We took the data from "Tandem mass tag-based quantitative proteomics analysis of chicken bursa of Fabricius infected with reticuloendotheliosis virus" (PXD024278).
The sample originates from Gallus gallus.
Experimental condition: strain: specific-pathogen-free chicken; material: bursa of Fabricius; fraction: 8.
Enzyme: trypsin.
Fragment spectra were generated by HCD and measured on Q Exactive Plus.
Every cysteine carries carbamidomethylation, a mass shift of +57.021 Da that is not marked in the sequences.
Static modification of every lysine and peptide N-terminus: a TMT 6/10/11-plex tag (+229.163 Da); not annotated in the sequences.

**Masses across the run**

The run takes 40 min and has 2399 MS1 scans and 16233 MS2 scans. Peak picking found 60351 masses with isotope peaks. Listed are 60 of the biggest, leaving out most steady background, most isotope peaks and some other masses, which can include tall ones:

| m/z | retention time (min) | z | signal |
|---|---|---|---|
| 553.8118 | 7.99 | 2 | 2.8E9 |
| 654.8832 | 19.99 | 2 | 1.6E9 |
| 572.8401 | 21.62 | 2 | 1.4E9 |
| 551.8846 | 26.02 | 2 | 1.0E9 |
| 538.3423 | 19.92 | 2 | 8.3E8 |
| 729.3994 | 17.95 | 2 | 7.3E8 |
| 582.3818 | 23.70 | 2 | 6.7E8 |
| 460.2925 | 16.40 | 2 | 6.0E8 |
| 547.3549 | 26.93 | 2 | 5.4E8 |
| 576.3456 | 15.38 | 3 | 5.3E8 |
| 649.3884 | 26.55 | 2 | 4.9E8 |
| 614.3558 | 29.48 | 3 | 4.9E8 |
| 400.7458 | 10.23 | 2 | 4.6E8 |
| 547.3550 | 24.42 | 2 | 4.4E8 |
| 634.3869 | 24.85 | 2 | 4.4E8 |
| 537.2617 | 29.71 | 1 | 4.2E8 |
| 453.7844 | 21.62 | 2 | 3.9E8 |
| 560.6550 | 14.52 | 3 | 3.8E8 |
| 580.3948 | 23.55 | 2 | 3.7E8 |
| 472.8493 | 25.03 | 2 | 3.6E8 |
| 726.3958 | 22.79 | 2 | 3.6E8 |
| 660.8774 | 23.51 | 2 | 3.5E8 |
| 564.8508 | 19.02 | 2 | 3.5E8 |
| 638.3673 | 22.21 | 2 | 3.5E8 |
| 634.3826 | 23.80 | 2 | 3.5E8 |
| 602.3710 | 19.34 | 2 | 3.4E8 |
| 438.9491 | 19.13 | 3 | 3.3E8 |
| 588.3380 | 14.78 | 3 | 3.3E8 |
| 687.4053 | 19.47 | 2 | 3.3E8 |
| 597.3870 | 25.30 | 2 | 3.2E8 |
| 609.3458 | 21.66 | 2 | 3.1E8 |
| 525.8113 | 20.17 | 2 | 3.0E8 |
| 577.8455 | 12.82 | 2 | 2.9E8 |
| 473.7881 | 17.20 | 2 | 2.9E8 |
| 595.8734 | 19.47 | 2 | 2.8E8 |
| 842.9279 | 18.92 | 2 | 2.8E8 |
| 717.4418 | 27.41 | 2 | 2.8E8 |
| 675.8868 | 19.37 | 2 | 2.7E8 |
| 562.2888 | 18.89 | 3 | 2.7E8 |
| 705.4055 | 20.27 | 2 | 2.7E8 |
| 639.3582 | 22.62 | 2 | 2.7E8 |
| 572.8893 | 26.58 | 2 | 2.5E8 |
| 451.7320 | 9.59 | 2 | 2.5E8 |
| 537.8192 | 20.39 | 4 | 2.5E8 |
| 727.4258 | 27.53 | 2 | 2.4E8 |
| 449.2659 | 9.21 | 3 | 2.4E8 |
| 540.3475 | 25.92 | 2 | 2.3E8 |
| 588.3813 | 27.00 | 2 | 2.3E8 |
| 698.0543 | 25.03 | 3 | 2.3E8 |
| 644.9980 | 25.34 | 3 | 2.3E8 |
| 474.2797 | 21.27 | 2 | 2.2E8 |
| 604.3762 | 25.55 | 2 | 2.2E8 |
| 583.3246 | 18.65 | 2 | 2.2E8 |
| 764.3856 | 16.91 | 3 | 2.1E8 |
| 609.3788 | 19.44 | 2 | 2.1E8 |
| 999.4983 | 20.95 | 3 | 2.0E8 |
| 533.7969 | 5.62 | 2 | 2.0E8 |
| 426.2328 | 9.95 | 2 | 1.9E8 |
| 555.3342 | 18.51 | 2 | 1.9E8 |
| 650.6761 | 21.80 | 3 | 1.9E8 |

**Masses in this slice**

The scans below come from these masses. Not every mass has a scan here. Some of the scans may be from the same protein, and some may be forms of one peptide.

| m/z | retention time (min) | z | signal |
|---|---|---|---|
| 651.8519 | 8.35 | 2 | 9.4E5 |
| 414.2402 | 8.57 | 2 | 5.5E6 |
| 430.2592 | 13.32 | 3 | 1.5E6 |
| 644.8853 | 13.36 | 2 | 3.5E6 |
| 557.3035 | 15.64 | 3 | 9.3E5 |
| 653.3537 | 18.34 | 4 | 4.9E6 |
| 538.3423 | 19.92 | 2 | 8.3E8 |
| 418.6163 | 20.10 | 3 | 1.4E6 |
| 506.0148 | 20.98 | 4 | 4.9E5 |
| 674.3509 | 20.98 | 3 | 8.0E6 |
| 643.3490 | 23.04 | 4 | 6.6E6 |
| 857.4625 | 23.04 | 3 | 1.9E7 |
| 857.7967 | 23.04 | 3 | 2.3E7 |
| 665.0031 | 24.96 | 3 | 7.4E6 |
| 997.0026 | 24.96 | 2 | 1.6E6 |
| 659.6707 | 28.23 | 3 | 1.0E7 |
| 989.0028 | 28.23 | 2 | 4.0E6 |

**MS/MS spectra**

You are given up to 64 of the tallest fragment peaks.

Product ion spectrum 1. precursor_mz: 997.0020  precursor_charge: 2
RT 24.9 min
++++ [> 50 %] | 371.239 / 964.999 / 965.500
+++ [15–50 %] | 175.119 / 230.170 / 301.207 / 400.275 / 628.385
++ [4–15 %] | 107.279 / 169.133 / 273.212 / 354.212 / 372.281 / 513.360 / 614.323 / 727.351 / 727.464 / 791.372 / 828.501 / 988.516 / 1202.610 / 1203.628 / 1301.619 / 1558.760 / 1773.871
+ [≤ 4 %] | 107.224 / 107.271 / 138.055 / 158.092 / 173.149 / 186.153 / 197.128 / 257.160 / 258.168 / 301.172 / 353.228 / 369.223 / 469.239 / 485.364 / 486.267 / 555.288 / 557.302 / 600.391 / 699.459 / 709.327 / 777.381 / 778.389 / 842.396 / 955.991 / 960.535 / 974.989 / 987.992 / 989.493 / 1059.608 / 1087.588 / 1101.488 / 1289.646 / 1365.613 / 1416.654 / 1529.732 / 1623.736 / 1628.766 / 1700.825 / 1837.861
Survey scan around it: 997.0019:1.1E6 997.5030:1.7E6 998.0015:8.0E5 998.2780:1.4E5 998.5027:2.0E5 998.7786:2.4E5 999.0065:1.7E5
Ion assignments:
mz,ion
175.12,y1+ +R
371.24,y3+ +PV
486.27,y4+ +D
557.30,y5+ +A
791.37,y7+ +SM(ox)
1365.61,y12+
301.21,b1+ +A
400.28,b2+ +V
513.36,b3+ +L
628.39,b4+ +D
828.50,b6+ +VT
1289.65,b10+
158.09,y1-NH3+
257.16,y2-NH3+
353.23,y3-H2O+
354.21,y3-NH3+
469.24,y4-NH3+
842.40,y8-CH4SO+
1301.62,y12-CH4SO+
1529.73,y14-CH4SO+
1558.76,b13-CH4SO+
273.21,a1+
372.28,a2+
485.36,a3+
600.39,a4+
965.00,parent-CH4SO++
987.99,parent-H2O++
169.13,internal-PV-CO
197.13,internal-PV
230.17,cleaved tag
965.50,parent-CH4SO++ M+1
Peptide matches:
- AVLDVTCVDSM(ox)ADPVR [99%]
From: Cathelicidin-1 (CATHL1, Q6QLQ5) (or a close relative)

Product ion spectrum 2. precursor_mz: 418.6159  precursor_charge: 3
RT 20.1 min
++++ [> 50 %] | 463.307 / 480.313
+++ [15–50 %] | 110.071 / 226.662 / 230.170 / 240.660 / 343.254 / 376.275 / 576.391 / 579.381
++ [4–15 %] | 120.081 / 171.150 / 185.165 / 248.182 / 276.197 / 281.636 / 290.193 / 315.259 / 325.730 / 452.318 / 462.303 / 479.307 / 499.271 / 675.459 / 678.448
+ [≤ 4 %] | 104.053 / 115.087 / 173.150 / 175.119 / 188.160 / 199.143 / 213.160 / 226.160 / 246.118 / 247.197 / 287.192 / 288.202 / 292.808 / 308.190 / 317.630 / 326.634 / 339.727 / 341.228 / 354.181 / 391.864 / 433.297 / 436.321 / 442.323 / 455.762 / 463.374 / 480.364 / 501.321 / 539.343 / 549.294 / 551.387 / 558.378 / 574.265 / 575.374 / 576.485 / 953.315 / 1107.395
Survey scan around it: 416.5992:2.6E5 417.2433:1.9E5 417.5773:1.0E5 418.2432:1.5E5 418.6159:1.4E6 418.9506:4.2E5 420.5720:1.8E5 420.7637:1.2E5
Ion assignments:
mz,ion
376.28,y1+ +K
463.31,y2+ +S
576.39,y3+ +I
675.46,y4+ +V
343.25,b1+ +L
480.31,b2+ +H
240.66,b2++
579.38,b3+ +V
290.19,b3++
678.45,b4+ +V
339.73,b4++
558.38,y3-H2O+
462.30,b2-H2O+
315.26,a1+
452.32,a2+
551.39,a3+
171.15,internal-VV-CO
185.17,internal-VI-CO
199.14,internal-VV
213.16,internal-VI
110.07,imm H
230.17,cleaved tag
Peptide matches:
- LHVVISK [99%]
From: Collagen alpha-1(XIV) chain (COL14A1, P32018)

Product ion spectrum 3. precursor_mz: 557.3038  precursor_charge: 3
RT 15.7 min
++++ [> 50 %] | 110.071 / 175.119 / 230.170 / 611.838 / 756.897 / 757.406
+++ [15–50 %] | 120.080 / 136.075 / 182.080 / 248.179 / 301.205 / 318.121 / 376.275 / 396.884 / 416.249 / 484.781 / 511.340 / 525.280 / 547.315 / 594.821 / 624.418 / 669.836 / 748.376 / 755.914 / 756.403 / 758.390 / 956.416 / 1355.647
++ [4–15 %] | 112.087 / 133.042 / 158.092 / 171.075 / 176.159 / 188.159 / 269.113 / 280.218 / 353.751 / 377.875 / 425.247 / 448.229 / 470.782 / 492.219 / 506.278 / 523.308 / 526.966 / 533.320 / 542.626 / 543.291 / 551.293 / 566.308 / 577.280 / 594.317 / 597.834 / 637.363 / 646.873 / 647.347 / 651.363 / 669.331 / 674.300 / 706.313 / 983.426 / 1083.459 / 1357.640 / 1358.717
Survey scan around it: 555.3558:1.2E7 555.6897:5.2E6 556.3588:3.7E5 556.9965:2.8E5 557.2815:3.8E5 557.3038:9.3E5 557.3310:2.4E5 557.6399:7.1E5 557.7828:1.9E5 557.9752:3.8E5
Ion assignments:
mz,ion
175.12,y1+ +R
448.23,y3+ +IC
577.28,y4+ +E
706.31,y5+ +E
1083.46,y8+ +FTE
547.32,b5++
611.84,b6++ +E
158.09,y1-NH3+
318.12,y2-NH3+
551.29,parent-H2O+++
112.09,imm R-NH3
120.08,imm F
133.04,imm C(cam)
230.17,cleaved tag
Peptide matches:
- KFTEEEICR [80%]
From: DNA replication ATP-dependent helicase/nuclease DNA2 (DNA2, Q5ZKG3), if the peptide is right

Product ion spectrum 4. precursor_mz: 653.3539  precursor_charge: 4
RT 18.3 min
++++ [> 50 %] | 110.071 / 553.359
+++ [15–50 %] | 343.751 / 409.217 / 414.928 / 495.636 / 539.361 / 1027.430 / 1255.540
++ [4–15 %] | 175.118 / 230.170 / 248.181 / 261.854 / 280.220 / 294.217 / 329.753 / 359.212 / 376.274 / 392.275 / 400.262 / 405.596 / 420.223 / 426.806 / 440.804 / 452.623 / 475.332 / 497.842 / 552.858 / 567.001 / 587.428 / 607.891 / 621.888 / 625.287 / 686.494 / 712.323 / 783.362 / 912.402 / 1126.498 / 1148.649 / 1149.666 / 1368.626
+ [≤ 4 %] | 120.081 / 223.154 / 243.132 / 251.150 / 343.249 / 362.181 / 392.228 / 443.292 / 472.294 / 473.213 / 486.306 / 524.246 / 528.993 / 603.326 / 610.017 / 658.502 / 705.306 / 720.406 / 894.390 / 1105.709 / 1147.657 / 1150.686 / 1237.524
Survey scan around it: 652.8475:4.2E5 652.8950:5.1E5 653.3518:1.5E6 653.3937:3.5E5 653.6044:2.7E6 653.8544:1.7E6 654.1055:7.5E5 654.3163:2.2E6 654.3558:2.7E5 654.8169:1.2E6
Ion assignments:
mz,ion
175.12,y1+ +R
409.22,y3+ +SF
524.25,y4+ +D
625.29,y5+ +T
712.32,y6+ +S
783.36,y7+ +A
912.40,y8+ +E
1027.43,y9+ +D
1126.50,y10+ +V
1255.54,y11+ +E
1368.63,y12+ +L
587.43,b1+ +K
294.22,b1++
686.49,b2+ +V
343.75,b2++
392.28,b3++ +P
440.80,b4++ +P
1105.71,b6+ +PQ
553.36,b6++
621.89,b7++ +H
414.93,b7+++
452.62,b8+++ +L
495.64,b9+++ +E
567.00,b11+++ +VD
610.02,b12+++ +E
894.39,y8-H2O+
1237.52,y11-H2O+
658.50,a2+
223.15,internal-HL-CO
243.13,internal-LE
251.15,internal-HL
420.22,internal-PPPQ
110.07,imm H
120.08,imm F
230.17,cleaved tag
Peptide matches:
- KVPPPQHLEVDEASTDSFR [99%]
From: Collagen alpha-1(XIV) chain (COL14A1, P32018)

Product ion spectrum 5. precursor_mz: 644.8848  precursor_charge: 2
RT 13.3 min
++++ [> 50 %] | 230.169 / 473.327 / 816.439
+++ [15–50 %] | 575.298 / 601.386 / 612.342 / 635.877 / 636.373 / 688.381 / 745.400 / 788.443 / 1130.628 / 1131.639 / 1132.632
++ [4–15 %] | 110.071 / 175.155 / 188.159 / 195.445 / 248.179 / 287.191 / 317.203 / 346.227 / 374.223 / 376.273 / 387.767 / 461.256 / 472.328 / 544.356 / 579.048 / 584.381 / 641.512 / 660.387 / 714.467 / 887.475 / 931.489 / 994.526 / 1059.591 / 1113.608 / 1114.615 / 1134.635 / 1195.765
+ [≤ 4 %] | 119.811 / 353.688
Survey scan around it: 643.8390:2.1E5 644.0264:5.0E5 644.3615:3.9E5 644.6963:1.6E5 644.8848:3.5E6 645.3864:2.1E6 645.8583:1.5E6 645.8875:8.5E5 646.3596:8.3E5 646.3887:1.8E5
Ion assignments:
mz,ion
376.27,y1+ +K
473.33,y2+ +P
544.36,y3+ +A
601.39,y4+ +G
714.47,y5+ +L
287.19,b1+ +G
374.22,b2+ +S
461.26,b3+ +S
575.30,b4+ +N
688.38,b5+ +L
745.40,b6+ +G
816.44,b7+ +A
346.23,a2+
660.39,a5+
788.44,a7+
635.88,parent-H2O++
636.37,parent-NH3++
230.17,cleaved tag
Peptide matches:
- GSSNLGAPK [99%]
From: RAS protein activator like 3 (RASAL3, A0A8V0XAM2)

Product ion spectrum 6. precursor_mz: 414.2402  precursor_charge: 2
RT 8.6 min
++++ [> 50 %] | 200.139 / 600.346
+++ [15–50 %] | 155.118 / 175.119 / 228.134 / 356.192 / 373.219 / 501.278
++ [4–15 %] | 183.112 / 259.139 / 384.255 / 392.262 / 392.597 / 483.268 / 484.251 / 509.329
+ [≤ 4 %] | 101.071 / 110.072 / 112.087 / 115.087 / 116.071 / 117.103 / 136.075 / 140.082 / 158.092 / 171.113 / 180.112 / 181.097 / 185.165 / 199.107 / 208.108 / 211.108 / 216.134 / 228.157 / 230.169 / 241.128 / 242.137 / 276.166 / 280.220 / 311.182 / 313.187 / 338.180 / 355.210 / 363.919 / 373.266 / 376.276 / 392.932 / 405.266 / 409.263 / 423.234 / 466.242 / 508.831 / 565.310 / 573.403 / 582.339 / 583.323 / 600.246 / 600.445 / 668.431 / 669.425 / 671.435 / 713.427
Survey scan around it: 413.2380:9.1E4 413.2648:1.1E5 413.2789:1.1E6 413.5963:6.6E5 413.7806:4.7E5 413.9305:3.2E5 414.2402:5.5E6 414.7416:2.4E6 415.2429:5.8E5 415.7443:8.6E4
Ion assignments: -
Peptide matches: unassigned

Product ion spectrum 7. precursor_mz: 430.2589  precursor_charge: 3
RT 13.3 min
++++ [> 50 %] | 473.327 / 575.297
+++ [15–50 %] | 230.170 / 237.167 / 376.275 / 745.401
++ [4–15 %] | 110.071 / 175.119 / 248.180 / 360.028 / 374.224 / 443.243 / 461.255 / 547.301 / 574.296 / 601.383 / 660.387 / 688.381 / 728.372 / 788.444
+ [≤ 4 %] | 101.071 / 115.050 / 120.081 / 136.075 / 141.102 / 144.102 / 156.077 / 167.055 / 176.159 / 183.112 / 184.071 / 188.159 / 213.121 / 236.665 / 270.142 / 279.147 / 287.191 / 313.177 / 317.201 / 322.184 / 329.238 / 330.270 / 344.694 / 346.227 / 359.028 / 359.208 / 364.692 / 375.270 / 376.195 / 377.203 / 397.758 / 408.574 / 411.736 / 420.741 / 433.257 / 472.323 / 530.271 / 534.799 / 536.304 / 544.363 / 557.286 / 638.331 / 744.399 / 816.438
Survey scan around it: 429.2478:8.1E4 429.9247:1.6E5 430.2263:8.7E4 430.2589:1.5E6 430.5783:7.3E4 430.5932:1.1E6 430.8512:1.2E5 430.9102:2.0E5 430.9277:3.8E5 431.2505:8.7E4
Same neutral mass as scan 5, at another charge and at about the same time. Shared peaks include that scan's b4+, b5+, b6+, b7+, y1+, y2+, y3+ and y4+.
Ion assignments:
mz,ion
376.28,y1+ +K
473.33,y2+ +P
237.17,y2++
544.36,y3+ +A
601.38,y4+ +G
287.19,b1+ +G
374.22,b2+ +S
461.26,b3+ +S
575.30,b4+ +N
688.38,b5+ +L
745.40,b6+ +G
816.44,b7+ +A
443.24,b3-H2O+
557.29,b4-H2O+
728.37,b6-NH3+
346.23,a2+
433.26,a3+
547.30,a4+
660.39,a5+
788.44,a7+
230.17,cleaved tag
Peptide matches:
- GSSNLGAPK [99%]
From: RAS protein activator like 3 (RASAL3, A0A8V0XAM2)

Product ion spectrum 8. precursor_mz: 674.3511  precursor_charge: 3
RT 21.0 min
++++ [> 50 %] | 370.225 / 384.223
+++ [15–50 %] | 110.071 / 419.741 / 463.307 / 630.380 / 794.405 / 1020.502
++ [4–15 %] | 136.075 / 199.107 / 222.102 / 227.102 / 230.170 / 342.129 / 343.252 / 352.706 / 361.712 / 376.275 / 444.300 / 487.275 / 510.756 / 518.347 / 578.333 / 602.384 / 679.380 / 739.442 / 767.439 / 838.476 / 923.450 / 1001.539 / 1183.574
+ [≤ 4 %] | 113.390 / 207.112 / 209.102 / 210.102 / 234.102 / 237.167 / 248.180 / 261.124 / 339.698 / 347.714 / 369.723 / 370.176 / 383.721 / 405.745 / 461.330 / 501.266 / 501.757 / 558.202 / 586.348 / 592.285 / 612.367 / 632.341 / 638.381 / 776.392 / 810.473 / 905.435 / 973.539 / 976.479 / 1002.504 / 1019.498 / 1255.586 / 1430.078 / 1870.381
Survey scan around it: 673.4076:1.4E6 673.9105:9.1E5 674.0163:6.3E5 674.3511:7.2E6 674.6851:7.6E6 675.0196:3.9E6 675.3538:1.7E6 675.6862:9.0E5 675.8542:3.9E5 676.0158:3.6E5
Ion assignments:
mz,ion
376.28,y1+ +K
463.31,y2+ +S
578.33,y3+ +D
679.38,y4+ +T
794.41,y5+ +D
923.45,y6+ +E
1020.50,y7+ +P
510.76,y7++
1183.57,y8+ +Y
592.29,y8++
343.25,b1+ +L
444.30,b2+ +T
630.38,b3+ +W
767.44,b4+ +H
384.22,b4++
838.48,b5+ +A
419.74,b5++
1001.54,b6+ +Y
776.39,y5-H2O+
905.44,y6-H2O+
612.37,b3-H2O+
602.38,a3+
739.44,a4+
973.54,a6+
199.11,internal-PE-CO
209.10,internal-HA
227.10,internal-PE
261.12,internal-YP
342.13,internal-PED
558.20,internal-PEDTD
110.07,imm H
136.08,imm Y
230.17,cleaved tag
Peptide matches:
- LTWHAYPEDTDSK [99%]
From: Chromobox 5 (CBX5, A0A8V0ZRD1)

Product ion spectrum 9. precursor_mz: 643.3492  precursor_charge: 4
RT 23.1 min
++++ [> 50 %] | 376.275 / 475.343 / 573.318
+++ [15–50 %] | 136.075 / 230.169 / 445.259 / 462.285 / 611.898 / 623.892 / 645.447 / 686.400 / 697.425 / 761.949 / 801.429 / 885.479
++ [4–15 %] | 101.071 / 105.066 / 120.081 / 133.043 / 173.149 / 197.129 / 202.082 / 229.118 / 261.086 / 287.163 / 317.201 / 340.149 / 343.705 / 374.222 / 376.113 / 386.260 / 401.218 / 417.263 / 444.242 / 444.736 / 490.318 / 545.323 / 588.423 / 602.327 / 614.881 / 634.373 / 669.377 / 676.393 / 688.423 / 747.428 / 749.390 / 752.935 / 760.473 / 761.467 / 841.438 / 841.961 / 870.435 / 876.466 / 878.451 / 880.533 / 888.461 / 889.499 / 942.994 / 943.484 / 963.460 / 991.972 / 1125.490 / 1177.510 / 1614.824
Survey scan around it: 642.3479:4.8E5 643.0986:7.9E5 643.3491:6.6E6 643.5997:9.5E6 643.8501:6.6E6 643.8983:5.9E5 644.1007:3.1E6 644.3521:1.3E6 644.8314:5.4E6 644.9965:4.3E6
Ion assignments:
mz,ion
376.28,y1+ +K
475.34,y2+ +V
588.42,y3+ +L
645.45,y4+ +G
760.47,y5+ +D
623.89,y7++ +KE
697.43,y8++ +F
761.95,y9++ +E
841.96,y10++ +C
885.48,y11++ +S
942.99,y12++ +D
317.20,b1+ +S
374.22,b2+ +G
445.26,b3+ +A
573.32,b4+ +Q
686.40,b5+ +L
801.43,b6+ +D
888.46,b7+ +S
841.44,b11++
963.46,b13++ +ED
991.97,b14++ +G
614.88,y7-H2O++
688.42,y8-H2O++
752.94,y9-H2O++
876.47,y11-H2O++
669.38,b5-NH3+
417.26,a3+
545.32,a4+
229.12,internal-LD
634.37,internal-EFK
101.07,imm Q
120.08,imm F
133.04,imm C(cam)
230.17,cleaved tag
Peptide matches:
- SGAQLDSCEFKEDGLVK [99%]
From: Cathelicidin-1 (CATHL1, Q6QLQ5) (or a close relative)

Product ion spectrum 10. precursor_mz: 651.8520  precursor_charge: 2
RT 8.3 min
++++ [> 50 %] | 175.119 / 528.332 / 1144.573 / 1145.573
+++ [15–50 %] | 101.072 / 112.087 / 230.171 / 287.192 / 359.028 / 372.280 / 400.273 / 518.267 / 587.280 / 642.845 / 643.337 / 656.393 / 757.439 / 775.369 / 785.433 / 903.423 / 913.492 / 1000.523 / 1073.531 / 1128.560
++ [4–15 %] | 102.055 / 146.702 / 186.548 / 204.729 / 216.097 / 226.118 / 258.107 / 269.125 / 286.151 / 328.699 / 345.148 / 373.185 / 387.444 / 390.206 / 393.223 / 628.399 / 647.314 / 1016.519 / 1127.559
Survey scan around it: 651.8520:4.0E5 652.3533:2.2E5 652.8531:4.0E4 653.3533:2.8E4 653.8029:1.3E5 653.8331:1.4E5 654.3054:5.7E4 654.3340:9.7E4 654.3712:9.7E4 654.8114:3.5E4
Ion assignments:
mz,ion
175.12,y1+ +R
390.21,y3+ +SQ
518.27,y4+ +Q
647.31,y5+ +E
775.37,y6+ +Q
903.42,y7+ +Q
1016.52,y8+ +L
287.19,b1+ +G
400.27,b2+ +L
528.33,b3+ +Q
656.39,b4+ +Q
785.43,b5+ +E
913.49,b6+ +Q
1000.52,b7+ +S
286.15,y2-NH3+
373.19,y3-NH3+
372.28,a2+
628.40,a4+
757.44,a5+
642.85,parent-H2O++
643.34,parent-NH3++
216.10,internal-QS
258.11,internal-QE
101.07,imm Q
102.06,imm E
112.09,imm R-NH3
230.17,cleaved tag
Peptide matches:
- GLQQEQSQR [99%]
From: RAS protein activator like 3 (RASAL3, A0A8V0XAM2)

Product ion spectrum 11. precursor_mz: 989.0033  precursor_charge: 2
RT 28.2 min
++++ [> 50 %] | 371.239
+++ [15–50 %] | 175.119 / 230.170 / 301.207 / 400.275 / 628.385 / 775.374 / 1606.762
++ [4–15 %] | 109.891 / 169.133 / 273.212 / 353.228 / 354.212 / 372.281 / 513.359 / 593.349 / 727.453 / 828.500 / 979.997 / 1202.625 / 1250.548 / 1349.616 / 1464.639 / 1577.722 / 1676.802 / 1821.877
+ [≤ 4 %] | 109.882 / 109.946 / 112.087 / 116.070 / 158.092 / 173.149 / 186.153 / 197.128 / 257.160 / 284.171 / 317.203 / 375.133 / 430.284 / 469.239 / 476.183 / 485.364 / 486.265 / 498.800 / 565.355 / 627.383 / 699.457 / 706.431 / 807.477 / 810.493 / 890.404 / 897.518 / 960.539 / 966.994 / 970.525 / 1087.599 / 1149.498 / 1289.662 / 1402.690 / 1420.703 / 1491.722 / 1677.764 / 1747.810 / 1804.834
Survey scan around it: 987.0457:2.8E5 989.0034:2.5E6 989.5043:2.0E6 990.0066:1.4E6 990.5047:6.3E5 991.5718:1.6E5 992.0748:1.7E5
Against scan 1, the neutral mass is about 16.00 Da lighter. Shared peaks include that scan's b2+, b3+, b4+, b6+, b10+, y1+, y3+ and y4+. Shifted by that mass: scan 1's y7+ to 775.37, y12+ to 1349.62.
Ion assignments:
mz,ion
175.12,y1+ +R
371.24,y3+ +PV
486.27,y4+ +D
775.37,y7+ +SMA
890.40,y8+ +D
1149.50,y10+ +CV
1250.55,y11+ +T
1349.62,y12+ +V
1464.64,y13+ +D
1577.72,y14+ +L
1676.80,y15+ +V
301.21,b1+ +A
400.28,b2+ +V
513.36,b3+ +L
628.39,b4+ +D
727.45,b5+ +V
828.50,b6+ +T
1087.60,b8+ +CV
1202.63,b9+ +D
1289.66,b10+ +S
1420.70,b11+ +M
1491.72,b12+ +A
1606.76,b13+ +D
158.09,y1-NH3+
257.16,y2-NH3+
353.23,y3-H2O+
354.21,y3-NH3+
469.24,y4-NH3+
810.49,b6-H2O+
970.53,b7-H2O+
1402.69,b11-H2O+
273.21,a1+
372.28,a2+
485.36,a3+
699.46,a5+
980.00,parent-H2O++
169.13,internal-PV-CO
197.13,internal-PV
375.13,internal-CVD
476.18,internal-DVTC
112.09,imm R-NH3
230.17,cleaved tag
Peptide matches:
- AVLDVTCVDSMADPVR [99%]
From: Cathelicidin-1 (CATHL1, Q6QLQ5) (or a close relative)

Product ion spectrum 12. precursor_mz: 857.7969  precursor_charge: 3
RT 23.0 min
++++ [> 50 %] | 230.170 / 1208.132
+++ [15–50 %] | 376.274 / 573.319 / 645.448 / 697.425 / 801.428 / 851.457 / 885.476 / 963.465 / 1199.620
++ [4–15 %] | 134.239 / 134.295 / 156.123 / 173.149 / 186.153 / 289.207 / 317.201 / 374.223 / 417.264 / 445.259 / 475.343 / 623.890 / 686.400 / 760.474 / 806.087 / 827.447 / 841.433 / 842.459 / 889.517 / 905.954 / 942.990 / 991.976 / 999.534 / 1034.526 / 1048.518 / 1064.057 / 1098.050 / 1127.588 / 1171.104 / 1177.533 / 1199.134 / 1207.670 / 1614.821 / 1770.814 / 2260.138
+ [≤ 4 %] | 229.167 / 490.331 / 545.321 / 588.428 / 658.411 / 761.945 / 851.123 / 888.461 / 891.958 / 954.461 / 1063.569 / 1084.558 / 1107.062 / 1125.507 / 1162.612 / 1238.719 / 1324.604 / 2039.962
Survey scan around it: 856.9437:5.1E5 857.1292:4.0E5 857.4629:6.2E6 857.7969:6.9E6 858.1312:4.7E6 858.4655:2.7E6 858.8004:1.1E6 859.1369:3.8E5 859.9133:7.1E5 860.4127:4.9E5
Ion assignments:
mz,ion
376.27,y1+ +K
475.34,y2+ +V
588.43,y3+ +L
645.45,y4+ +G
760.47,y5+ +D
889.52,y6+ +E
623.89,y7++ +K
697.43,y8++ +F
761.95,y9++ +E
885.48,y11++ +SC
942.99,y12++ +D
999.53,y13++ +L
1063.57,y14++ +Q
1127.59,y16++ +GA
317.20,b1+ +S
374.22,b2+ +G
445.26,b3+ +A
573.32,b4+ +Q
686.40,b5+ +L
801.43,b6+ +D
888.46,b7+ +S
1177.53,b9+ +CE
1324.60,b10+ +F
841.43,b11++ +K
905.95,b12++ +E
963.47,b13++ +D
991.98,b14++ +G
1048.52,b15++ +L
1098.05,b16++ +V
954.46,b13-H2O++
289.21,a1+
417.26,a3+
545.32,a4+
658.41,a5+
851.46,parent-H2O+++
230.17,cleaved tag
Peptide matches:
- SGAQLDSCEFKEDGLVK with an M+1 precursor [99%]
From: Cathelicidin-1 (CATHL1, Q6QLQ5) (or a close relative)

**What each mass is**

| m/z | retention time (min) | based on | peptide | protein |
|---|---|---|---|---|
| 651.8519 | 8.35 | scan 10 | GLQQEQSQR | RASAL3 |
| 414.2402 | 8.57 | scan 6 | unassigned | - |
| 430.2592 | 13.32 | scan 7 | GSSNLGAPK | RASAL3 |
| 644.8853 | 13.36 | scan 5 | GSSNLGAPK | RASAL3 |
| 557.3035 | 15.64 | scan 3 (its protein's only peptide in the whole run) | KFTEEEICR (uncertain) | DNA2, if the peptide is right (rests on one peptide) |
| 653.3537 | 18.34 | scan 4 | KVPPPQHLEVDEASTDSFR | COL14A1 |
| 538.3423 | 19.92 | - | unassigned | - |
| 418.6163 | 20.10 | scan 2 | LHVVISK | COL14A1 |
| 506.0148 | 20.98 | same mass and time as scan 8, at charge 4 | LTWHAYPEDTDSK | CBX5 |
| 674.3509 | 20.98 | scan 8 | LTWHAYPEDTDSK | CBX5 |
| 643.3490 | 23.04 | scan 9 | SGAQLDSCEFKEDGLVK | CATHL1 (or a close relative) |
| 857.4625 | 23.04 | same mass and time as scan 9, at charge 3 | SGAQLDSCEFKEDGLVK | CATHL1 (or a close relative) |
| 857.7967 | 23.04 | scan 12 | SGAQLDSCEFKEDGLVK with an M+1 precursor | CATHL1 (or a close relative) |
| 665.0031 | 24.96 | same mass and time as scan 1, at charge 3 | AVLDVTCVDSM(ox)ADPVR | CATHL1 (or a close relative) |
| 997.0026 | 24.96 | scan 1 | AVLDVTCVDSM(ox)ADPVR | CATHL1 (or a close relative) |
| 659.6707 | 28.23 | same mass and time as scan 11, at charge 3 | AVLDVTCVDSMADPVR | CATHL1 (or a close relative) |
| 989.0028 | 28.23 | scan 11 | AVLDVTCVDSMADPVR | CATHL1 (or a close relative) |

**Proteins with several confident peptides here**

- Scans 1, 9, 11 and 12: 2 peptides of Cathelicidin-1 (CATHL1, Q6QLQ5). These scans cover residues 79-95 and 108-123 of its 148 residues. Each could also come from a close relative.
- Scans 2 and 4: 2 peptides of Collagen alpha-1(XIV) chain (COL14A1, P32018). These scans cover residues 623-641 and 1370-1376 of its 1888 residues.
- Scans 5, 7 and 10: 2 peptides of RAS protein activator like 3 (RASAL3, A0A8V0XAM2). These scans cover residues 84-92 and 996-1004 of its 1102 residues.